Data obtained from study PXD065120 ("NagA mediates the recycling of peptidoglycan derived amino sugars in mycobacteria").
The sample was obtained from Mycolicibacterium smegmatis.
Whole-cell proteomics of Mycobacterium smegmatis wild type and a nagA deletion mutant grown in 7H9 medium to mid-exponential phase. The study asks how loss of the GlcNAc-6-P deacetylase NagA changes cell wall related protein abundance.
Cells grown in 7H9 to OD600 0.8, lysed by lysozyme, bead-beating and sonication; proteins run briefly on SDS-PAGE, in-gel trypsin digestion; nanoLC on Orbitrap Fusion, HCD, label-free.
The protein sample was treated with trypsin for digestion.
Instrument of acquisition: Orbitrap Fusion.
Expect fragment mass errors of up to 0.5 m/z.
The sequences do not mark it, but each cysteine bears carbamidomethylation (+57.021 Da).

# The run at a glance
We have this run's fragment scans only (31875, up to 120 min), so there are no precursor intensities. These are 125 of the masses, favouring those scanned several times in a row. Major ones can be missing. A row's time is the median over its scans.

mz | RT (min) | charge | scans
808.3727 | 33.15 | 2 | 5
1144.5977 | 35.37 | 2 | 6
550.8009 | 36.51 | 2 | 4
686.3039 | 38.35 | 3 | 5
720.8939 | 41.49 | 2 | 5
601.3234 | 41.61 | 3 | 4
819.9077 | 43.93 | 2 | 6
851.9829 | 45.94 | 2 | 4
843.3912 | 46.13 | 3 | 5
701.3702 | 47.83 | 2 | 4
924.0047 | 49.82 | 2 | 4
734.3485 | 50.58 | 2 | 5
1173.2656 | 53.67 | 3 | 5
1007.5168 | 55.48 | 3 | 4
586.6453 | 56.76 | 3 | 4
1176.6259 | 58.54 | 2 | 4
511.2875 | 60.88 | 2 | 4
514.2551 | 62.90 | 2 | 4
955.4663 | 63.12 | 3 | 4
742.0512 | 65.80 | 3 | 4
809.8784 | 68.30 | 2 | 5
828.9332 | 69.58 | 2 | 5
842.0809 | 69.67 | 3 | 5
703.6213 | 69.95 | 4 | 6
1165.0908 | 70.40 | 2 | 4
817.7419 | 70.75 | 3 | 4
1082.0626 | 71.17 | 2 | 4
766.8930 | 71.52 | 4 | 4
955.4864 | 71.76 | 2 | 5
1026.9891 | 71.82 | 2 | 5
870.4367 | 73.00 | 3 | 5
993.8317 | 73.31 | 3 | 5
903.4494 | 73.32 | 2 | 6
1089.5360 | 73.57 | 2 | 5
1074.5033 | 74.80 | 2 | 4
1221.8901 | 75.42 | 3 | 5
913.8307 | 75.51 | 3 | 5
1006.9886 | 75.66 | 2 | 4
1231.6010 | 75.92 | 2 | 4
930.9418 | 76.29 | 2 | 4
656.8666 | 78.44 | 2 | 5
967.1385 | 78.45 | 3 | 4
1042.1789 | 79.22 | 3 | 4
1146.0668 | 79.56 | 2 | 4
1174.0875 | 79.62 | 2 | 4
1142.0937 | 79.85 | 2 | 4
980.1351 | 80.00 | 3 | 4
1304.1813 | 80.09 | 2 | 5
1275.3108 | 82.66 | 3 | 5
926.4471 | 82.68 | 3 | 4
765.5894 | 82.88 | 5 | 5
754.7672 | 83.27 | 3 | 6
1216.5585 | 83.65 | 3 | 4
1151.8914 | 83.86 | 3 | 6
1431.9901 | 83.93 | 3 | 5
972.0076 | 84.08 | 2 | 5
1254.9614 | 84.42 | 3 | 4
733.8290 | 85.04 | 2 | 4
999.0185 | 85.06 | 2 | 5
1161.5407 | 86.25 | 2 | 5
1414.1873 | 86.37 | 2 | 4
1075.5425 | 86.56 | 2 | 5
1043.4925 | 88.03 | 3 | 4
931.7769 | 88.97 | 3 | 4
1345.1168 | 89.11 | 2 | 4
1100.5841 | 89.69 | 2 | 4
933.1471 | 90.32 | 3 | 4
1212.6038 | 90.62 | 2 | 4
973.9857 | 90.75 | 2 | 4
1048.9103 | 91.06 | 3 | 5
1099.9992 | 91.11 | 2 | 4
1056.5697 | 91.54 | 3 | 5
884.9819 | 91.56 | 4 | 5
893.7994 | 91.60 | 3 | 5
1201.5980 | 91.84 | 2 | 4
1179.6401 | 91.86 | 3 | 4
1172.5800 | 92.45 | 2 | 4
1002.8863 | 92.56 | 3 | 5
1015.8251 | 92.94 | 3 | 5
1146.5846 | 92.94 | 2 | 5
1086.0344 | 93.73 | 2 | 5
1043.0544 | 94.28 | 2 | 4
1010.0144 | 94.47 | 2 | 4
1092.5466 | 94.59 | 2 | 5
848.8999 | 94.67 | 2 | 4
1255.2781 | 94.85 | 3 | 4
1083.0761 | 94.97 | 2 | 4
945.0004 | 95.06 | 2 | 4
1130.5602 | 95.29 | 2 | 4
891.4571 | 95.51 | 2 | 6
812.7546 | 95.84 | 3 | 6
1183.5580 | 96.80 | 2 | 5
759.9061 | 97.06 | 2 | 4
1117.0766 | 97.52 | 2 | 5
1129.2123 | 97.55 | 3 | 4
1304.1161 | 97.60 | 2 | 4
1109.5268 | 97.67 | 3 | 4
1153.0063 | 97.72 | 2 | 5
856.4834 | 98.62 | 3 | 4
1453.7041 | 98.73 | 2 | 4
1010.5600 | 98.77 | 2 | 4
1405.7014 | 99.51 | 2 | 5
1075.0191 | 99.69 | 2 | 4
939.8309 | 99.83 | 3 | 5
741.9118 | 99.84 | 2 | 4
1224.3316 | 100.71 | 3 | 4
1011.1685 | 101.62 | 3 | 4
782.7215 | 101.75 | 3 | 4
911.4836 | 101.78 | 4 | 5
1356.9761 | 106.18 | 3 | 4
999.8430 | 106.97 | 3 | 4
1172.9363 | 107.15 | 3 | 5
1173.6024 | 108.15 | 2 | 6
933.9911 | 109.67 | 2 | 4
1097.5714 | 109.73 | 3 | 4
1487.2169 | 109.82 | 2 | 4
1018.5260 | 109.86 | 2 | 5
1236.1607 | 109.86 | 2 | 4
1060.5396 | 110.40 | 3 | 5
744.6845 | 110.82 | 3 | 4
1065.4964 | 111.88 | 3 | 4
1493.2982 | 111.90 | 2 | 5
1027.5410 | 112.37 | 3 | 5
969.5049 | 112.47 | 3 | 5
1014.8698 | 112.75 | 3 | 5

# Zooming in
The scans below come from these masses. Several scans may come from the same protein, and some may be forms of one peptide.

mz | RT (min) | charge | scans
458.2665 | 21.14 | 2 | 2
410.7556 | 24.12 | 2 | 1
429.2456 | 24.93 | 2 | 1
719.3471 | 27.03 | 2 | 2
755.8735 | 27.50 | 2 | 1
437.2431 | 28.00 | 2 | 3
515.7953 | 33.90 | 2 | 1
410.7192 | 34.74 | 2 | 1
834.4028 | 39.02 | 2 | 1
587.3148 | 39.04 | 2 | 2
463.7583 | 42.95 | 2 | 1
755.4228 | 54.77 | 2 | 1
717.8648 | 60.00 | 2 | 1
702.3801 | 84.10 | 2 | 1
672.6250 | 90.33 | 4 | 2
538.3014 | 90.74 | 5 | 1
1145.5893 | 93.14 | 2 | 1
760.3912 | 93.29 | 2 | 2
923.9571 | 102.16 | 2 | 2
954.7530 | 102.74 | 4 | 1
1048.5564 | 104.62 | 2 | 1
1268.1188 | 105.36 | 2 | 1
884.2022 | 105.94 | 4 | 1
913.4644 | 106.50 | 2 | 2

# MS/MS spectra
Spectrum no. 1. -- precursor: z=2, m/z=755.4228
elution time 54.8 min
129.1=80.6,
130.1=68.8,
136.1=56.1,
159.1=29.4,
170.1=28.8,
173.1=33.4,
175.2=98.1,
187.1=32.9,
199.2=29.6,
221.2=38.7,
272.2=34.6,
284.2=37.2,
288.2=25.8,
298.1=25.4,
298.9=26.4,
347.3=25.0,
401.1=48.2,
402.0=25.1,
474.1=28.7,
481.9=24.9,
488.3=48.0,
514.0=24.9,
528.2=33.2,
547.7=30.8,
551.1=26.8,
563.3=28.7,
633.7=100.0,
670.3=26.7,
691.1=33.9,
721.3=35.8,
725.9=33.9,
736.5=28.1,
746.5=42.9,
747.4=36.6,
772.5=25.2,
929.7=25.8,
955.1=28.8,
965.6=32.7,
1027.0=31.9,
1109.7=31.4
First choice: EDRLQIPISSPVR
Estimated probability: 98%
Peak identities:
633.7	y11++
175.2	y1
401.1	b3
746.5	precursor-H2O++
691.1	y12++
965.6	b8
1109.7	y10
514.0	b4

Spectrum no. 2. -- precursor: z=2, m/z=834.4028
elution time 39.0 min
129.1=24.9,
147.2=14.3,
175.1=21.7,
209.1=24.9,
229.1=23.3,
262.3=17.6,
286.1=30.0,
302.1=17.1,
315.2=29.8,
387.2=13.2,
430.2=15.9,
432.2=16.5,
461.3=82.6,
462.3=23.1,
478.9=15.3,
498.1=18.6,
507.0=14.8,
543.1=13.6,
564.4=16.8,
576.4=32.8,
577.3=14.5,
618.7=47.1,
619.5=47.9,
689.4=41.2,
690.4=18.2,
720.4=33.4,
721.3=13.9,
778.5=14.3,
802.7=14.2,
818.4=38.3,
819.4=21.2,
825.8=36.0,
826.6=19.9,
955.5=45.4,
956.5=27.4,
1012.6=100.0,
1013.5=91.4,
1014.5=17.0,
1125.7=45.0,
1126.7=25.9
First choice: LDGEQLGHEIDAQSR
Estimated probability: 99%
Peak identities:
1012.6	y9
461.3	y4
955.5	y8
1125.7	y10
689.4	y6
818.4	y7
825.8	precursor-H2O++
720.4	y13++
576.4	y5
286.1	b3
956.5	y8 M+1
1126.7	y10 M+1
229.1	b2
462.3	y4 M+1
175.1	y1
819.4	y7 M+1
690.4	y6 M+1
262.3	y2
507.0	y9++
577.3	y5 M+1
387.2	a4

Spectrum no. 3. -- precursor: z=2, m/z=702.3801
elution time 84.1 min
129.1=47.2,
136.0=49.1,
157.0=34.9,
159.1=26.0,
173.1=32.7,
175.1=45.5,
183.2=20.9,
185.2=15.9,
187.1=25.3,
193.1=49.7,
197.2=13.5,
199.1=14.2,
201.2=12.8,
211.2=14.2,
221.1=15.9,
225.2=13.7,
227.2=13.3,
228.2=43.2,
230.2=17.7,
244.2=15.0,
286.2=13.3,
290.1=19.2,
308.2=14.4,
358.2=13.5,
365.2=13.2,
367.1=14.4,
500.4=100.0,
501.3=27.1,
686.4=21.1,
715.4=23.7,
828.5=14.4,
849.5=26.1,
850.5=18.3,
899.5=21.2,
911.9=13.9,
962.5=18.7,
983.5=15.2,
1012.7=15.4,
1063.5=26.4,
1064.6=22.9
First choice: GVALTLYADPLDR
Estimated probability: 99%
Peak identities:
500.4	y4
136.0	Y immonium
129.1	a2
175.1	y1
228.2	b3
157.0	b2
501.3	y4 M+1
1063.5	y9
849.5	y7
686.4	y6
290.1	y2
962.5	y8
850.5	y7 M+1
983.5	b10-H2O
211.2	b3-NH3

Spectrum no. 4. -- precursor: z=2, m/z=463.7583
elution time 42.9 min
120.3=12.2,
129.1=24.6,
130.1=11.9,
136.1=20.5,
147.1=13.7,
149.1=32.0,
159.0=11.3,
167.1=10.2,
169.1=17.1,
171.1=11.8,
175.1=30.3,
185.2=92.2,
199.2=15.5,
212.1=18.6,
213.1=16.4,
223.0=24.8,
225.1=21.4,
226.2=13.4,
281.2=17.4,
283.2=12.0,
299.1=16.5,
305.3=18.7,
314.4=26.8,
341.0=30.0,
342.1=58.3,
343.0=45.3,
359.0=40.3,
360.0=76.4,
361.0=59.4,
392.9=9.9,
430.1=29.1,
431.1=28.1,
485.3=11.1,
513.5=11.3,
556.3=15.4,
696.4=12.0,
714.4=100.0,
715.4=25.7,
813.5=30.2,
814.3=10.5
First choice: IVGTAYFR
Estimated probability: 99%
Peak identities:
714.4	y6
185.2	a2
175.1	y1
813.5	y7
715.4	y6 M+1
136.1	Y immonium
556.3	y4
120.3	F immonium
696.4	y6-H2O
485.3	y3
814.3	y7 M+1

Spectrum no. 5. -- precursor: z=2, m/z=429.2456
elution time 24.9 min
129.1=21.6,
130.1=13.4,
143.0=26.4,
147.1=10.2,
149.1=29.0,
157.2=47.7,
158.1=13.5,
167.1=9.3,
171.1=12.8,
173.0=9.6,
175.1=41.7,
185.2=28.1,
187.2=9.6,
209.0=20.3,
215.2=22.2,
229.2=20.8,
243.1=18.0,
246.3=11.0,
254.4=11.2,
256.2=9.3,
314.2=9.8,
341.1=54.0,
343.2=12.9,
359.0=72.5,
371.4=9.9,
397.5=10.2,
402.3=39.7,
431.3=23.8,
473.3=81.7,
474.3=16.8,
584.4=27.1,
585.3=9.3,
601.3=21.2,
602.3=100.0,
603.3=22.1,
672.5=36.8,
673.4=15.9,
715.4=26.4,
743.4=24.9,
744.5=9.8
First choice: AAIEAGVAR
Estimated probability: 99%
Peak identities:
602.3	y6
473.3	y5
157.2	y1-H2O
175.1	y1
402.3	y4
584.4	y6-H2O or a7
715.4	y7
143.0	b2
603.3	y6 M+1
229.2	y2-NH3
474.3	y5 M+1
246.3	y2
256.2	b3

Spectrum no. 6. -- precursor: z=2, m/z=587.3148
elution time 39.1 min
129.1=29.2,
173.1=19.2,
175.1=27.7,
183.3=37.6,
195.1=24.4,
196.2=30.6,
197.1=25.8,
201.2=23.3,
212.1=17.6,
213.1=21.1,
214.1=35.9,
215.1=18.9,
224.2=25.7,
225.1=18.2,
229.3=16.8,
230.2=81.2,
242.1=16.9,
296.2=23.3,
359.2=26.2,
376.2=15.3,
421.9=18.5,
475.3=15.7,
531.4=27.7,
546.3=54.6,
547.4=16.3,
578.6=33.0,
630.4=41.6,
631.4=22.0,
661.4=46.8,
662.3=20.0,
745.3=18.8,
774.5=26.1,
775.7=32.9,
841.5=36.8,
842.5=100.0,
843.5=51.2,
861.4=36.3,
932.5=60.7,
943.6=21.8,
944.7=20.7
First choice: QLASIDAVSGGR
Estimated probability: 99%
Peak identities:
932.5	y10
546.3	y6
661.4	y7
861.4	y9
214.1	a2
578.6	precursor-H2O++
175.1	y1
359.2	y4-NH3
774.5	y8
224.2	b2-H2O
296.2	b3-NH3
662.3	y7 M+1
242.1	b2
547.4	y6 M+1
475.3	y5
376.2	y4

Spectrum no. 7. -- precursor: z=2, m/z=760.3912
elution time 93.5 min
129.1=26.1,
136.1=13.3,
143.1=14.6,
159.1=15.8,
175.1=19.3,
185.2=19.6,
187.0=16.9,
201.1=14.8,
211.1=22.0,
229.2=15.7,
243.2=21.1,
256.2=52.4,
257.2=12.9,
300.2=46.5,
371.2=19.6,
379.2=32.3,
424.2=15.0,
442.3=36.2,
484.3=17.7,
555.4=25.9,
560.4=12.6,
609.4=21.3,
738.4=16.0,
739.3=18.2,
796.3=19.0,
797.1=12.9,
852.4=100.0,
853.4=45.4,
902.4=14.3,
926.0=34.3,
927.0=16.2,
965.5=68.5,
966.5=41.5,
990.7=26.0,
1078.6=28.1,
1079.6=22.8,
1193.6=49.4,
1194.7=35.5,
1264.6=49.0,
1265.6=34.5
First choice: AAIADLLNETEGFR
Estimated probability: 99%
Peak identities:
852.4	y7
965.5	y8
256.2	b3
1193.6	y10
1264.6	y11
853.4	y7 M+1
966.5	y8 M+1
442.3	b5
1194.7	y10 M+1
1265.6	y11 M+1
379.2	y3
1078.6	y9
555.4	b6
1079.6	y9 M+1
609.4	y5
175.1	y1
738.4	y6
424.2	b5-H2O
143.1	b2

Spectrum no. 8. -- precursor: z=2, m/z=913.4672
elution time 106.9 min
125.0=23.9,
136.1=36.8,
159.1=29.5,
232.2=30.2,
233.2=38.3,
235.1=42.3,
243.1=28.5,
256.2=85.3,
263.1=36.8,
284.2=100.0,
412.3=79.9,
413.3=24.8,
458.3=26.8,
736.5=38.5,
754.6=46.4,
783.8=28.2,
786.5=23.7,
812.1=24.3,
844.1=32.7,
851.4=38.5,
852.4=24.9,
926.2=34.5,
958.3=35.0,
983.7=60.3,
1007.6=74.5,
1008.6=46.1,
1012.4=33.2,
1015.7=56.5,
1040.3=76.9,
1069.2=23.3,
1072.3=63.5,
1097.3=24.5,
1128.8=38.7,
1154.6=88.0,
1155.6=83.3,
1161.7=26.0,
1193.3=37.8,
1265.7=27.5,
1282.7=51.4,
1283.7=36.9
First choice: FLPWQFGVDYDLIGR
Estimated probability: 99%
Peak identities:
1154.6	y10
1007.6	y9
1282.7	y11
1008.6	y9 M+1
736.5	y6
851.4	y7
233.2	a2
1283.7	y11 M+1
136.1	Y immonium
232.2	y2
159.1	W immonium
243.1	b2-H2O
783.8	y13++
1265.7	y11-NH3
458.3	y4
852.4	y7 M+1

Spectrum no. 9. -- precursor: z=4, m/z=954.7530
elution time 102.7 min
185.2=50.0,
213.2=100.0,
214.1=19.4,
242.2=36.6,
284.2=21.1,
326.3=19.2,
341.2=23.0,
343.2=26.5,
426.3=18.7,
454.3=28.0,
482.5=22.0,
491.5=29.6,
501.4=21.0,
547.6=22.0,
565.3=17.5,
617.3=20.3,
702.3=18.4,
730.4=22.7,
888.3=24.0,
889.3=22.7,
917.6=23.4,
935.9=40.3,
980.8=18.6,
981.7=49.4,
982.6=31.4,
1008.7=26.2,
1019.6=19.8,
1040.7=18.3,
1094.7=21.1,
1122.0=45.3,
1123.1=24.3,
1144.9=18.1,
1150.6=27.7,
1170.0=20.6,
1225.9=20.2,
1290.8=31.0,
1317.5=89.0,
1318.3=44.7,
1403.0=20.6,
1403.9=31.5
First choice: IVLQPGEGLYLPAGNLHAYLHGVGVEVMANSDNVLR
Estimated probability: 60%
Peak identities:
213.2	b2
1317.5	y25++
185.2	a2
1122.0	y32+++
1403.9	y13
454.3	b4
888.3	y8
501.4	y4
1019.6	y9
326.3	b3
426.3	a4
702.3	y13++

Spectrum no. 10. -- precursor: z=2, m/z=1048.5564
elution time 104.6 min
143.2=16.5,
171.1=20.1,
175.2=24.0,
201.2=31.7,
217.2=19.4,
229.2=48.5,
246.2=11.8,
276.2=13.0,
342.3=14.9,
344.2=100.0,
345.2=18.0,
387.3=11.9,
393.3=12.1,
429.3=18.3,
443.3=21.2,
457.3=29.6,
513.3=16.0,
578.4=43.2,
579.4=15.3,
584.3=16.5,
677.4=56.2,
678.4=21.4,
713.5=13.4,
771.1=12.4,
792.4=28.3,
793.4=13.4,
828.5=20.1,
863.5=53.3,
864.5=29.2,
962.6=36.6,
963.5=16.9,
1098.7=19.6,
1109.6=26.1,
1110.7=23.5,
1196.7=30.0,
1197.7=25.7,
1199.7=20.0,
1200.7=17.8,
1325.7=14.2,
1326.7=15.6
First choice: DLDIVPMITGTQVEAPVAAR
Estimated probability: 99%
Peak identities:
344.2	b3
229.2	b2
201.2	a2
457.3	b4
175.2	y1
1199.7	y12
1098.7	y11
429.3	a4
1200.7	y12 M+1
584.3	y6
513.3	y5
713.5	y7
771.1	y15++
246.2	y2

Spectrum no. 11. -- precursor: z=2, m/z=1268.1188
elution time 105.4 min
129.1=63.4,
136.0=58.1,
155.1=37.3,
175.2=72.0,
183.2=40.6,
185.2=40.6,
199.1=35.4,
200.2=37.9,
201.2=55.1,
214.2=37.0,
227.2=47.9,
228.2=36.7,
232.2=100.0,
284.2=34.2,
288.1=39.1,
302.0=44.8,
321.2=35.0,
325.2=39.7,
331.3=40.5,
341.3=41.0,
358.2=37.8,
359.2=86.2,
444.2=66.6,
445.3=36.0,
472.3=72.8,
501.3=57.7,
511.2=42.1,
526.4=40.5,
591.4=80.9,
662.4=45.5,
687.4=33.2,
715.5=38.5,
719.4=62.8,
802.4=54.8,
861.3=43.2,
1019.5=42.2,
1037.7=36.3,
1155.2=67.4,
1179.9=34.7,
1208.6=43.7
First choice: LIPGFGIGWSPEEYQAAGAPFDGR
Estimated probability: 90%
Peak identities:
232.2	y2
591.4	y5
175.2	y1
1155.2	y22++
719.4	y7
136.0	Y immonium
227.2	b2
662.4	y6
214.2	y2-H2O
199.1	a2

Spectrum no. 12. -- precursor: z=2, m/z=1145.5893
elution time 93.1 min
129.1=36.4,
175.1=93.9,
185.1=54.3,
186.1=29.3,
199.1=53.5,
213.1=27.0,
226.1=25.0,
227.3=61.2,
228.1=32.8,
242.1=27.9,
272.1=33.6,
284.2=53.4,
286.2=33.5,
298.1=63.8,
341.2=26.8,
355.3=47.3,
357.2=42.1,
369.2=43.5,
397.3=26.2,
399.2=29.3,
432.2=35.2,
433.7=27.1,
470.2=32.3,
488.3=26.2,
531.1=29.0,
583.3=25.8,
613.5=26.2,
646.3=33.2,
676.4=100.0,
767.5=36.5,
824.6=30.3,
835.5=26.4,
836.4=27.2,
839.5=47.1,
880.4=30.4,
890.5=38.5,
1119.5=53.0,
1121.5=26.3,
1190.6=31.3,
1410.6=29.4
First choice: LLAAVDPTVGYAGGDTIPEQFR
Estimated probability: 90%
Peak identities:
676.4	y5
175.1	y1
298.1	b3
227.3	b2
199.1	a2
1119.5	y10
369.2	b4
890.5	y7
432.2	y3-H2O
1190.6	y11
880.4	b9
1410.6	y13
341.2	a4
583.3	b6

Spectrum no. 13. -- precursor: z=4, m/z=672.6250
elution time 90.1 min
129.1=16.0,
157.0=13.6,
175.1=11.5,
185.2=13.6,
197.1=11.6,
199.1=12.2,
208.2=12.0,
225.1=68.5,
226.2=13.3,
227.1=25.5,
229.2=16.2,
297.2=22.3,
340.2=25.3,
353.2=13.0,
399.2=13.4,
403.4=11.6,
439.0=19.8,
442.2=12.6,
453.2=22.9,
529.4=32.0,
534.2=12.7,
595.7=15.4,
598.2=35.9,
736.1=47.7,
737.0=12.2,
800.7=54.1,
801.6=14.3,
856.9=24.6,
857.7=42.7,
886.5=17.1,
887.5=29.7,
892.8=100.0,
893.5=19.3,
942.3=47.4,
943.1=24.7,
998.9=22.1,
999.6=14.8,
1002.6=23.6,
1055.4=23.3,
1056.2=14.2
First choice: SHKPELLVALEEFHALAGFRPVAR
Estimated probability: 99%
Peak identities:
892.8	y16++
225.1	b2
800.7	y14++
736.1	y13++
942.3	y17++
598.2	y5 or y11++
529.4	y10++
887.5	b8-NH3
856.9	y15++
1055.4	y19++
998.9	y18++
886.5	b8-H2O
229.2	y2-NH3
595.7	y16+++
157.0	y1-H2O
353.2	b3
534.2	y14+++
442.2	y4
403.4	b7++
197.1	a2
175.1	y1

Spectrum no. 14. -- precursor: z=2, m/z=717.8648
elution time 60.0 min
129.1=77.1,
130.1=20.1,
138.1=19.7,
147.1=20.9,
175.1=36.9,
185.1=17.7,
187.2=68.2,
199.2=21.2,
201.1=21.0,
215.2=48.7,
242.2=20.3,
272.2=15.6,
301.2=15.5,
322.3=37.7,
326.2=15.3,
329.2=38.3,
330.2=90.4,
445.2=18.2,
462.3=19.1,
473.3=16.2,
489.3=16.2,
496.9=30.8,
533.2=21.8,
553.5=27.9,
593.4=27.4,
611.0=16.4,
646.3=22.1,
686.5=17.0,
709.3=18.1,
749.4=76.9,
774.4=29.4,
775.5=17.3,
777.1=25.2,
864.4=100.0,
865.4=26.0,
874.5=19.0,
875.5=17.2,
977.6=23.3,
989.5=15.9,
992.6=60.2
First choice: DVDLKDGVAAEFR
Estimated probability: 99%
Peak identities:
864.4	y8
330.2	b3
749.4	y7
187.2	a2
992.6	y9
215.2	b2
322.3	y2
175.1	y1
496.9	y9++
553.5	y10++
593.4	y5
865.4	y8 M+1
611.0	y11++

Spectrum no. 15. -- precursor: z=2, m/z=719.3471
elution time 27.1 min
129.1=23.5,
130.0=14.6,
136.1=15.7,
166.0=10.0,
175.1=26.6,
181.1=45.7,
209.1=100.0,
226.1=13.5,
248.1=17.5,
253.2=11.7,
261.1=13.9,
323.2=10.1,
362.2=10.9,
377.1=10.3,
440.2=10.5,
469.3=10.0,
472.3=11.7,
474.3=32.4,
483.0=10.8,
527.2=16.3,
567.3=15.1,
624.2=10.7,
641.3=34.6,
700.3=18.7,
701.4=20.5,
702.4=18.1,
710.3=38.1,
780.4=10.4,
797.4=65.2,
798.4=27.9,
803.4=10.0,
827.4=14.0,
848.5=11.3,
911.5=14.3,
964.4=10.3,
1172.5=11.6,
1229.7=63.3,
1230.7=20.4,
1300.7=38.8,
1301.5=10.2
First choice: HAGGGFNPPEPTTR
Estimated probability: 99%
Peak identities:
209.1	b2
797.4	y7
1229.7	y12
181.1	a2
1300.7	y13
710.3	precursor-H2O++
641.3	b7
474.3	y4
798.4	y7 M+1
175.1	y1
1230.7	y12 M+1
700.3	y6
248.1	b3-H2O
527.2	b6
911.5	y8
1172.5	y11
362.2	b5-H2O
483.0	b10++
624.2	b7-NH3
780.4	y7-NH3
964.4	b10
1301.5	y13 M+1
323.2	b4

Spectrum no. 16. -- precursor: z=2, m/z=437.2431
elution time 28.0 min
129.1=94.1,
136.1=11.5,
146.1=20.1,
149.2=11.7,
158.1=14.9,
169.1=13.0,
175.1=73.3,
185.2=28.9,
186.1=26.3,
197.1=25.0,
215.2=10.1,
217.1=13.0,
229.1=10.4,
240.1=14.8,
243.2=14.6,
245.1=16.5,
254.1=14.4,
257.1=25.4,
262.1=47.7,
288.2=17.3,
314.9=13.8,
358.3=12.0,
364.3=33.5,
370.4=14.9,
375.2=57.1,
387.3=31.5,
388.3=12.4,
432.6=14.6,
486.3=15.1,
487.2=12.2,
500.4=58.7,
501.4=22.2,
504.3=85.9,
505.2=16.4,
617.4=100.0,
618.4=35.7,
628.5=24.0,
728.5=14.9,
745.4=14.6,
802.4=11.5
First choice: AGQLELSR
Estimated probability: 99%
Peak identities:
617.4	y5
129.1	b2
504.3	y4
175.1	y1
375.2	y3
262.1	y2
618.4	y5 M+1
257.1	b3
245.1	y2-NH3
505.2	y4 M+1
486.3	y4-H2O
158.1	y1-NH3
370.4	b4
240.1	b3-NH3
745.4	y6
802.4	y7
229.1	a3

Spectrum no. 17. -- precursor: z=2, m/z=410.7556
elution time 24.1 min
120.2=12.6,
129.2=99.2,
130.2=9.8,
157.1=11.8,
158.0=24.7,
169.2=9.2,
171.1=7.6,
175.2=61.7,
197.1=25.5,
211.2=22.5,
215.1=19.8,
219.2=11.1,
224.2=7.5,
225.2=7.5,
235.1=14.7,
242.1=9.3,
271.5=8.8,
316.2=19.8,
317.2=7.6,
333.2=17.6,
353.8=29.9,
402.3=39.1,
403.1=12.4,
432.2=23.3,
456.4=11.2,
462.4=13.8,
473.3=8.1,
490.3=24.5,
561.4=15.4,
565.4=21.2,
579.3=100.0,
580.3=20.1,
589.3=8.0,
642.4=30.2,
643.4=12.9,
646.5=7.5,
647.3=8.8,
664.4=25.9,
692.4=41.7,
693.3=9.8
First choice: KIFVTGR
Estimated probability: 99%
Peak identities:
579.3	y5
175.2	y1
692.4	y6
432.2	y4
580.3	y5 M+1
316.2	y3-NH3
215.1	y2-NH3
333.2	y3
157.1	y1-H2O
693.3	y6 M+1
242.1	b2
589.3	b5
646.5	b6
225.2	b2-NH3
224.2	b2-H2O

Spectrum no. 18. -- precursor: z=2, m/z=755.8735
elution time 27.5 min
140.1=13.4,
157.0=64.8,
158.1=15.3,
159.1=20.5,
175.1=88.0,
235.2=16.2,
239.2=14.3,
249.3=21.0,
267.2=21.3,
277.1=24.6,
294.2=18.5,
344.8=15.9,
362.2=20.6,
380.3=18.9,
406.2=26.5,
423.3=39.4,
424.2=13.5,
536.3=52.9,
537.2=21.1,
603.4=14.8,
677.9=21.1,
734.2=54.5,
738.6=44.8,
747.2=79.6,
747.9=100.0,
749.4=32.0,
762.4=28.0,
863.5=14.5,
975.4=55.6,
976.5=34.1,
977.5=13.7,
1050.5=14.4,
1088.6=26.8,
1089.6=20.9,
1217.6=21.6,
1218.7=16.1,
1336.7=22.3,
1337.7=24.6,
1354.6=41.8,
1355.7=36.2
First choice: RHEIPETWGTER
Estimated probability: 99%
Peak identities:
175.1	y1
747.2	precursor-H2O++
157.0	y1-H2O
975.4	y8
536.3	b4
1354.6	y11
423.3	b3
1355.7	y11 M+1
976.5	y8 M+1
749.4	y6
762.4	b6
1088.6	y9
406.2	b3-NH3
1337.7	y11-NH3
277.1	b2-NH3
1336.7	b11
1217.6	y10
537.2	b4 M+1
677.9	y11++
159.1	W immonium
294.2	b2
1218.7	y10 M+1
863.5	b7
424.2	b3 M+1

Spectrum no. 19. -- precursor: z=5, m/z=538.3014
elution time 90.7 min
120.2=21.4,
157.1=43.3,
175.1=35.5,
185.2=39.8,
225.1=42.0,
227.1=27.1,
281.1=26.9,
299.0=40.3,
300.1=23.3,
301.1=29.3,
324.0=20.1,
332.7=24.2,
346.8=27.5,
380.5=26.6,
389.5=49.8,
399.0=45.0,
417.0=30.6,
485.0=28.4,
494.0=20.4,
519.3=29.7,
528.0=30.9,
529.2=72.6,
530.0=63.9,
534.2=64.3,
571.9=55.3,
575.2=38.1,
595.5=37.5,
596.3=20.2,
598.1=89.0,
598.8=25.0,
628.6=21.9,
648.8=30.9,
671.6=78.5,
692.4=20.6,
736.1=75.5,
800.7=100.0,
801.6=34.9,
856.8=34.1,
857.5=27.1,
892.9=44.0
Same neutral mass as scan 13, in a different charge state. Shared peaks include that scan's b2, y1, y13++, y14++, y14+++, y15++, y16++ and y16+++.
First choice: SHKPELLVALEEFHALAGFRPVAR
Estimated probability: 99%
Peak identities:
800.7	y14++
598.1	y11++ or y5
671.6	y12++
736.1	y13++
534.2	y14+++
571.9	y15+++
892.9	y16++
157.1	y1-H2O
225.1	b2
595.5	y16+++
175.1	y1
856.8	y15++
346.8	b6++
628.6	y17+++
120.2	F immonium
692.4	b6
494.0	y9++

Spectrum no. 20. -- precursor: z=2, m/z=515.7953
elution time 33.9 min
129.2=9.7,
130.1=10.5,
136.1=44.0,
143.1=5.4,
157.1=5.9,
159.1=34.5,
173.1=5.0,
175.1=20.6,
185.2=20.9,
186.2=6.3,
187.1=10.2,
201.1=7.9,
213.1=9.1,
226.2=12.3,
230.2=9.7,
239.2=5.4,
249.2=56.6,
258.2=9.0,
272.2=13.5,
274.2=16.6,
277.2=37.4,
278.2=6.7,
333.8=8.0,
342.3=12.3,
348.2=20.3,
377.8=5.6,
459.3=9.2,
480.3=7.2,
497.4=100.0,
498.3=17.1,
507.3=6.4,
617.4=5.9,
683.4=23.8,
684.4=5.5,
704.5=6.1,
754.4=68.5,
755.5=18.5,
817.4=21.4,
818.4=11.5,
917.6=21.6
First choice: IYAWPKPR
Estimated probability: 99%
Peak identities:
497.4	y4
754.4	y6
249.2	a2
136.1	Y immonium
277.2	b2
159.1	W immonium
683.4	y5
917.6	y7
175.1	y1
348.2	b3
755.5	y6 M+1
498.3	y4 M+1
272.2	y2
342.3	y5++
459.3	y7++
480.3	y4-NH3
157.1	y1-H2O
377.8	y6++
684.4	y5 M+1

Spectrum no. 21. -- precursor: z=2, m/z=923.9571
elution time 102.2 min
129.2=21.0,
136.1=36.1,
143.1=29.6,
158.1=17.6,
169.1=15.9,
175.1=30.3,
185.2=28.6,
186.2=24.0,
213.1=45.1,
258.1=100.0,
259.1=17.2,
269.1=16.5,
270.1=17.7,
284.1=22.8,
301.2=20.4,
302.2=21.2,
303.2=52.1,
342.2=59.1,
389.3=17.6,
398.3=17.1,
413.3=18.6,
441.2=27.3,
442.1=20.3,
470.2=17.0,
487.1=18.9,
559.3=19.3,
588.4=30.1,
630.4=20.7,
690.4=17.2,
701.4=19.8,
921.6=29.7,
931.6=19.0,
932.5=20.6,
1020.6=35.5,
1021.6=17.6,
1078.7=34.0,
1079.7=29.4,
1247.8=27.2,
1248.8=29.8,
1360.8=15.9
First choice: AADAPDEVFTEAAGLIEK
Estimated probability: 90%
Peak identities:
258.1	b3
1078.7	y10
143.1	b2
1079.7	y10 M+1
129.2	y1-H2O
630.4	y6
301.2	a4
701.4	y7
559.3	y5
931.6	y9
389.3	y3
398.3	a5

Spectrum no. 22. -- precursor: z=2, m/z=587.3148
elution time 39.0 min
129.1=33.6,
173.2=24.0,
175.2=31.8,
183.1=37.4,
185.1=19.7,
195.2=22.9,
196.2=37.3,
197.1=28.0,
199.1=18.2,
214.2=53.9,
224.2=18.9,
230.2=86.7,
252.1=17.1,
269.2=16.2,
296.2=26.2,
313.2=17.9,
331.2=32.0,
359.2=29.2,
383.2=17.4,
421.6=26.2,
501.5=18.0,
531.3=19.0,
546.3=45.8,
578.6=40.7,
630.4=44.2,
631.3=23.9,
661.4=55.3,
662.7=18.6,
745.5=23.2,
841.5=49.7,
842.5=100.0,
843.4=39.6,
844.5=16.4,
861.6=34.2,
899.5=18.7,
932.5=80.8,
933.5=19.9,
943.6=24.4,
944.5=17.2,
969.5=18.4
Same precursor as scan 6 and at about the same time. Recurring here: scan 6's y1, y6, y7, y9 and y10.
First choice: QLASIDAVSGGR
Estimated probability: 90%
Peak identities:
932.5	y10
661.4	y7
214.2	a2 or y2-H2O
546.3	y6
578.6	precursor-H2O++
861.6	y9
331.2	y7++
175.2	y1
359.2	y4-NH3
296.2	b3-NH3
933.5	y10 M+1
224.2	b2-H2O
313.2	b3
383.2	b4-NH3

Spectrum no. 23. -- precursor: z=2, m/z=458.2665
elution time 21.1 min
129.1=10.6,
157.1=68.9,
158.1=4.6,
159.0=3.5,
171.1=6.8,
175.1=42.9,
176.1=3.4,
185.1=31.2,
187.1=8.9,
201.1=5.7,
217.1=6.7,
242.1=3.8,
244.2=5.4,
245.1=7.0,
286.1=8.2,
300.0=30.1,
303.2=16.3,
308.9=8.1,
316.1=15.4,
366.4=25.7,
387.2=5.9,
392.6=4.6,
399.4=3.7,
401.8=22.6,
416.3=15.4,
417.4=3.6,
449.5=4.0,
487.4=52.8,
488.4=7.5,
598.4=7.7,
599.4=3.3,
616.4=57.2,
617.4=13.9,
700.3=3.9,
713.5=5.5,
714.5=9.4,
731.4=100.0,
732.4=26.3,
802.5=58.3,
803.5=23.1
First choice: LADEAIKR
Estimated probability: 99%
Peak identities:
731.4	y6
157.1	a2
802.5	y7
616.4	y5
487.4	y4
175.1	y1
185.1	b2
732.4	y6 M+1
366.4	y6++
803.5	y7 M+1
401.8	y7++
303.2	y2
416.3	y3
617.4	y5 M+1
714.5	y6-NH3
286.1	y2-NH3
308.9	y5++
598.4	y5-H2O
488.4	y4 M+1
244.2	y4++
449.5	precursor-H2O++
399.4	y3-NH3
417.4	y3 M+1

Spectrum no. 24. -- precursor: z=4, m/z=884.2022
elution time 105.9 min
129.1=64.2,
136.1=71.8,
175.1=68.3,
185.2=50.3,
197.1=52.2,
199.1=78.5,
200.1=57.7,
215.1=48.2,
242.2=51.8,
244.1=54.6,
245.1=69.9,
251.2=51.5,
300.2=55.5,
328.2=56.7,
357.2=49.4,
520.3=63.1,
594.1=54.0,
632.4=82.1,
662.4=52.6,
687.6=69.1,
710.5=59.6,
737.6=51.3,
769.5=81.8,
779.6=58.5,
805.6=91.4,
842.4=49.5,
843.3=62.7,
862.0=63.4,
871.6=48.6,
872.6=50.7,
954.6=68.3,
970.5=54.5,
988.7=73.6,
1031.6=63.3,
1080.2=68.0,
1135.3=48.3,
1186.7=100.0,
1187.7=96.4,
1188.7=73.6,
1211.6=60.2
First choice: IQDQVVHVAGDTISYGQLADIVDDVLHTEVQR
Estimated probability: 90%
Peak identities:
1186.7	y21++
805.6	y14++
632.4	y5
769.5	y6
136.1	Y immonium
175.1	y1
954.6	y17++
1211.6	y10
242.2	b2
872.6	y24+++
842.4	b16++
357.2	b3

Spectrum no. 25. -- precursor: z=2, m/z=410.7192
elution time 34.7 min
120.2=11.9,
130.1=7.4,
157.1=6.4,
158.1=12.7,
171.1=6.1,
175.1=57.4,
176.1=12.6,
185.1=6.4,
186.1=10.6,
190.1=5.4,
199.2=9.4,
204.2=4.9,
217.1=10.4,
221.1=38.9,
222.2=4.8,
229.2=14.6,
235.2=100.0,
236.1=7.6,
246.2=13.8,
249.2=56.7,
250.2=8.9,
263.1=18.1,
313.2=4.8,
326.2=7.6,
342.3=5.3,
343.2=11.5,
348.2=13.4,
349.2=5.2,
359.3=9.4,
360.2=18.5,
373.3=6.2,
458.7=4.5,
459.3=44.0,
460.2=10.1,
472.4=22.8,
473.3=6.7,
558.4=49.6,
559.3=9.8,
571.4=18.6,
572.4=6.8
First choice: DFVVNAR
Estimated probability: 99%
Peak identities:
235.2	a2
175.1	y1
558.4	y5
459.3	y4
360.2	y3
263.1	b2
229.2	y2-NH3
246.2	y2
158.1	y1-NH3
120.2	F immonium
343.2	y3-NH3
460.2	y4 M+1
559.3	y5 M+1
157.1	y1-H2O
342.3	y3-H2O

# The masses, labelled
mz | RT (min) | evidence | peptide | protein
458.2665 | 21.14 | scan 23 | LADEAIKR | Uncharacterized protein (I7F7Z3)
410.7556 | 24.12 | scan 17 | KIFVTGR | Acyl-coenzyme A thioesterase THEM4 (I7G9X3)
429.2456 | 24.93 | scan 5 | AAIEAGVAR | Isoflavone reductase (I7GGN7)
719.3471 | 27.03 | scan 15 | HAGGGFNPPEPTTR | Acyl-coenzyme A thioesterase THEM4 (I7G9X3)
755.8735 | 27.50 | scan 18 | RHEIPETWGTER | Uncharacterized protein (I7F7Z3)
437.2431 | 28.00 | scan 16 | AGQLELSR | manA
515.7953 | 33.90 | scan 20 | IYAWPKPR | Uncharacterized protein (I7F7Z3)
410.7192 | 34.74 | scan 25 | DFVVNAR | Uncharacterized protein (I7F7Z3)
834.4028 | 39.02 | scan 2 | LDGEQLGHEIDAQSR | manA
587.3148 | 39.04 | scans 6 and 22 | QLASIDAVSGGR | Hydride transferase 1 (A0QYC5)
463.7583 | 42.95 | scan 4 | IVGTAYFR | Acyl-coenzyme A thioesterase THEM4 (I7G9X3)
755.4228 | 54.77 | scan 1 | EDRLQIPISSPVR | manA
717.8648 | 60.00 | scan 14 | DVDLKDGVAAEFR | Uncharacterized protein (I7F7Z3)
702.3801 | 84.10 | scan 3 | GVALTLYADPLDR | Uncharacterized protein (I7F7Z3)
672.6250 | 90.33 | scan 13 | SHKPELLVALEEFHALAGFRPVAR | manA
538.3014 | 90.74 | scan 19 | SHKPELLVALEEFHALAGFRPVAR | manA
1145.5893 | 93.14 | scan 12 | LLAAVDPTVGYAGGDTIPEQFR | Hydride transferase 1 (A0QYC5)
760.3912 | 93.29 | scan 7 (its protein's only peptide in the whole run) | AAIADLLNETEGFR | Ferric uptake regulation protein (A0R0S1) (rests on one peptide)
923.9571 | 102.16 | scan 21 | AADAPDEVFTEAAGLIEK | Acyl-coenzyme A thioesterase THEM4 (I7G9X3)
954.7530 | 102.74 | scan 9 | IVLQPGEGLYLPAGNLHAYLHGVGVEVMANSDNVLR (uncertain) | manA, if the peptide is right
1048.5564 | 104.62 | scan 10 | DLDIVPMITGTQVEAPVAAR | Uncharacterized protein (I7F7Z3)
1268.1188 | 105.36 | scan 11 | LIPGFGIGWSPEEYQAAGAPFDGR | Hydride transferase 1 (A0QYC5)
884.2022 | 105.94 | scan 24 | IQDQVVHVAGDTISYGQLADIVDDVLHTEVQR | Isoflavone reductase (I7GGN7)
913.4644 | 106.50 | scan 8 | FLPWQFGVDYDLIGR | Isoflavone reductase (I7GGN7)

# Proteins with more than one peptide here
- Scans 1, 2, 13, 16 and 19: 4 peptides of mannose-6-phosphate isomerase (manA, I7G517). These scans cover residues 112-124, 130-153, 337-351 and 371-378 of its 408 residues. Scan 9 may belong here too.
- Scans 3, 10, 14, 18, 20, 23 and 25: 7 peptides of Uncharacterized protein (MSMEI_1229, I7F7Z3). These scans cover residues 42-53, 89-95, 107-114, 198-205, 265-277, 408-420 and 426-445 of its 512 residues.
- Scans 4, 15, 17 and 21: 4 peptides of Acyl-coenzyme A thioesterase THEM4 (MSMEI_2855, I7G9X3). These scans cover residues 24-37, 58-75, 118-125 and 193-199 of its 222 residues.
- Scans 5, 8 and 24: 3 peptides of Isoflavone reductase (MSMEI_6573, I7GGN7). These scans cover residues 106-129 and 213-244 of its 307 residues.
- Scans 6, 11, 12 and 22: 3 peptides of Hydride transferase 1 (MSMEG_3609, A0QYC5). These scans cover residues 75-96 and 135-170 of its 327 residues.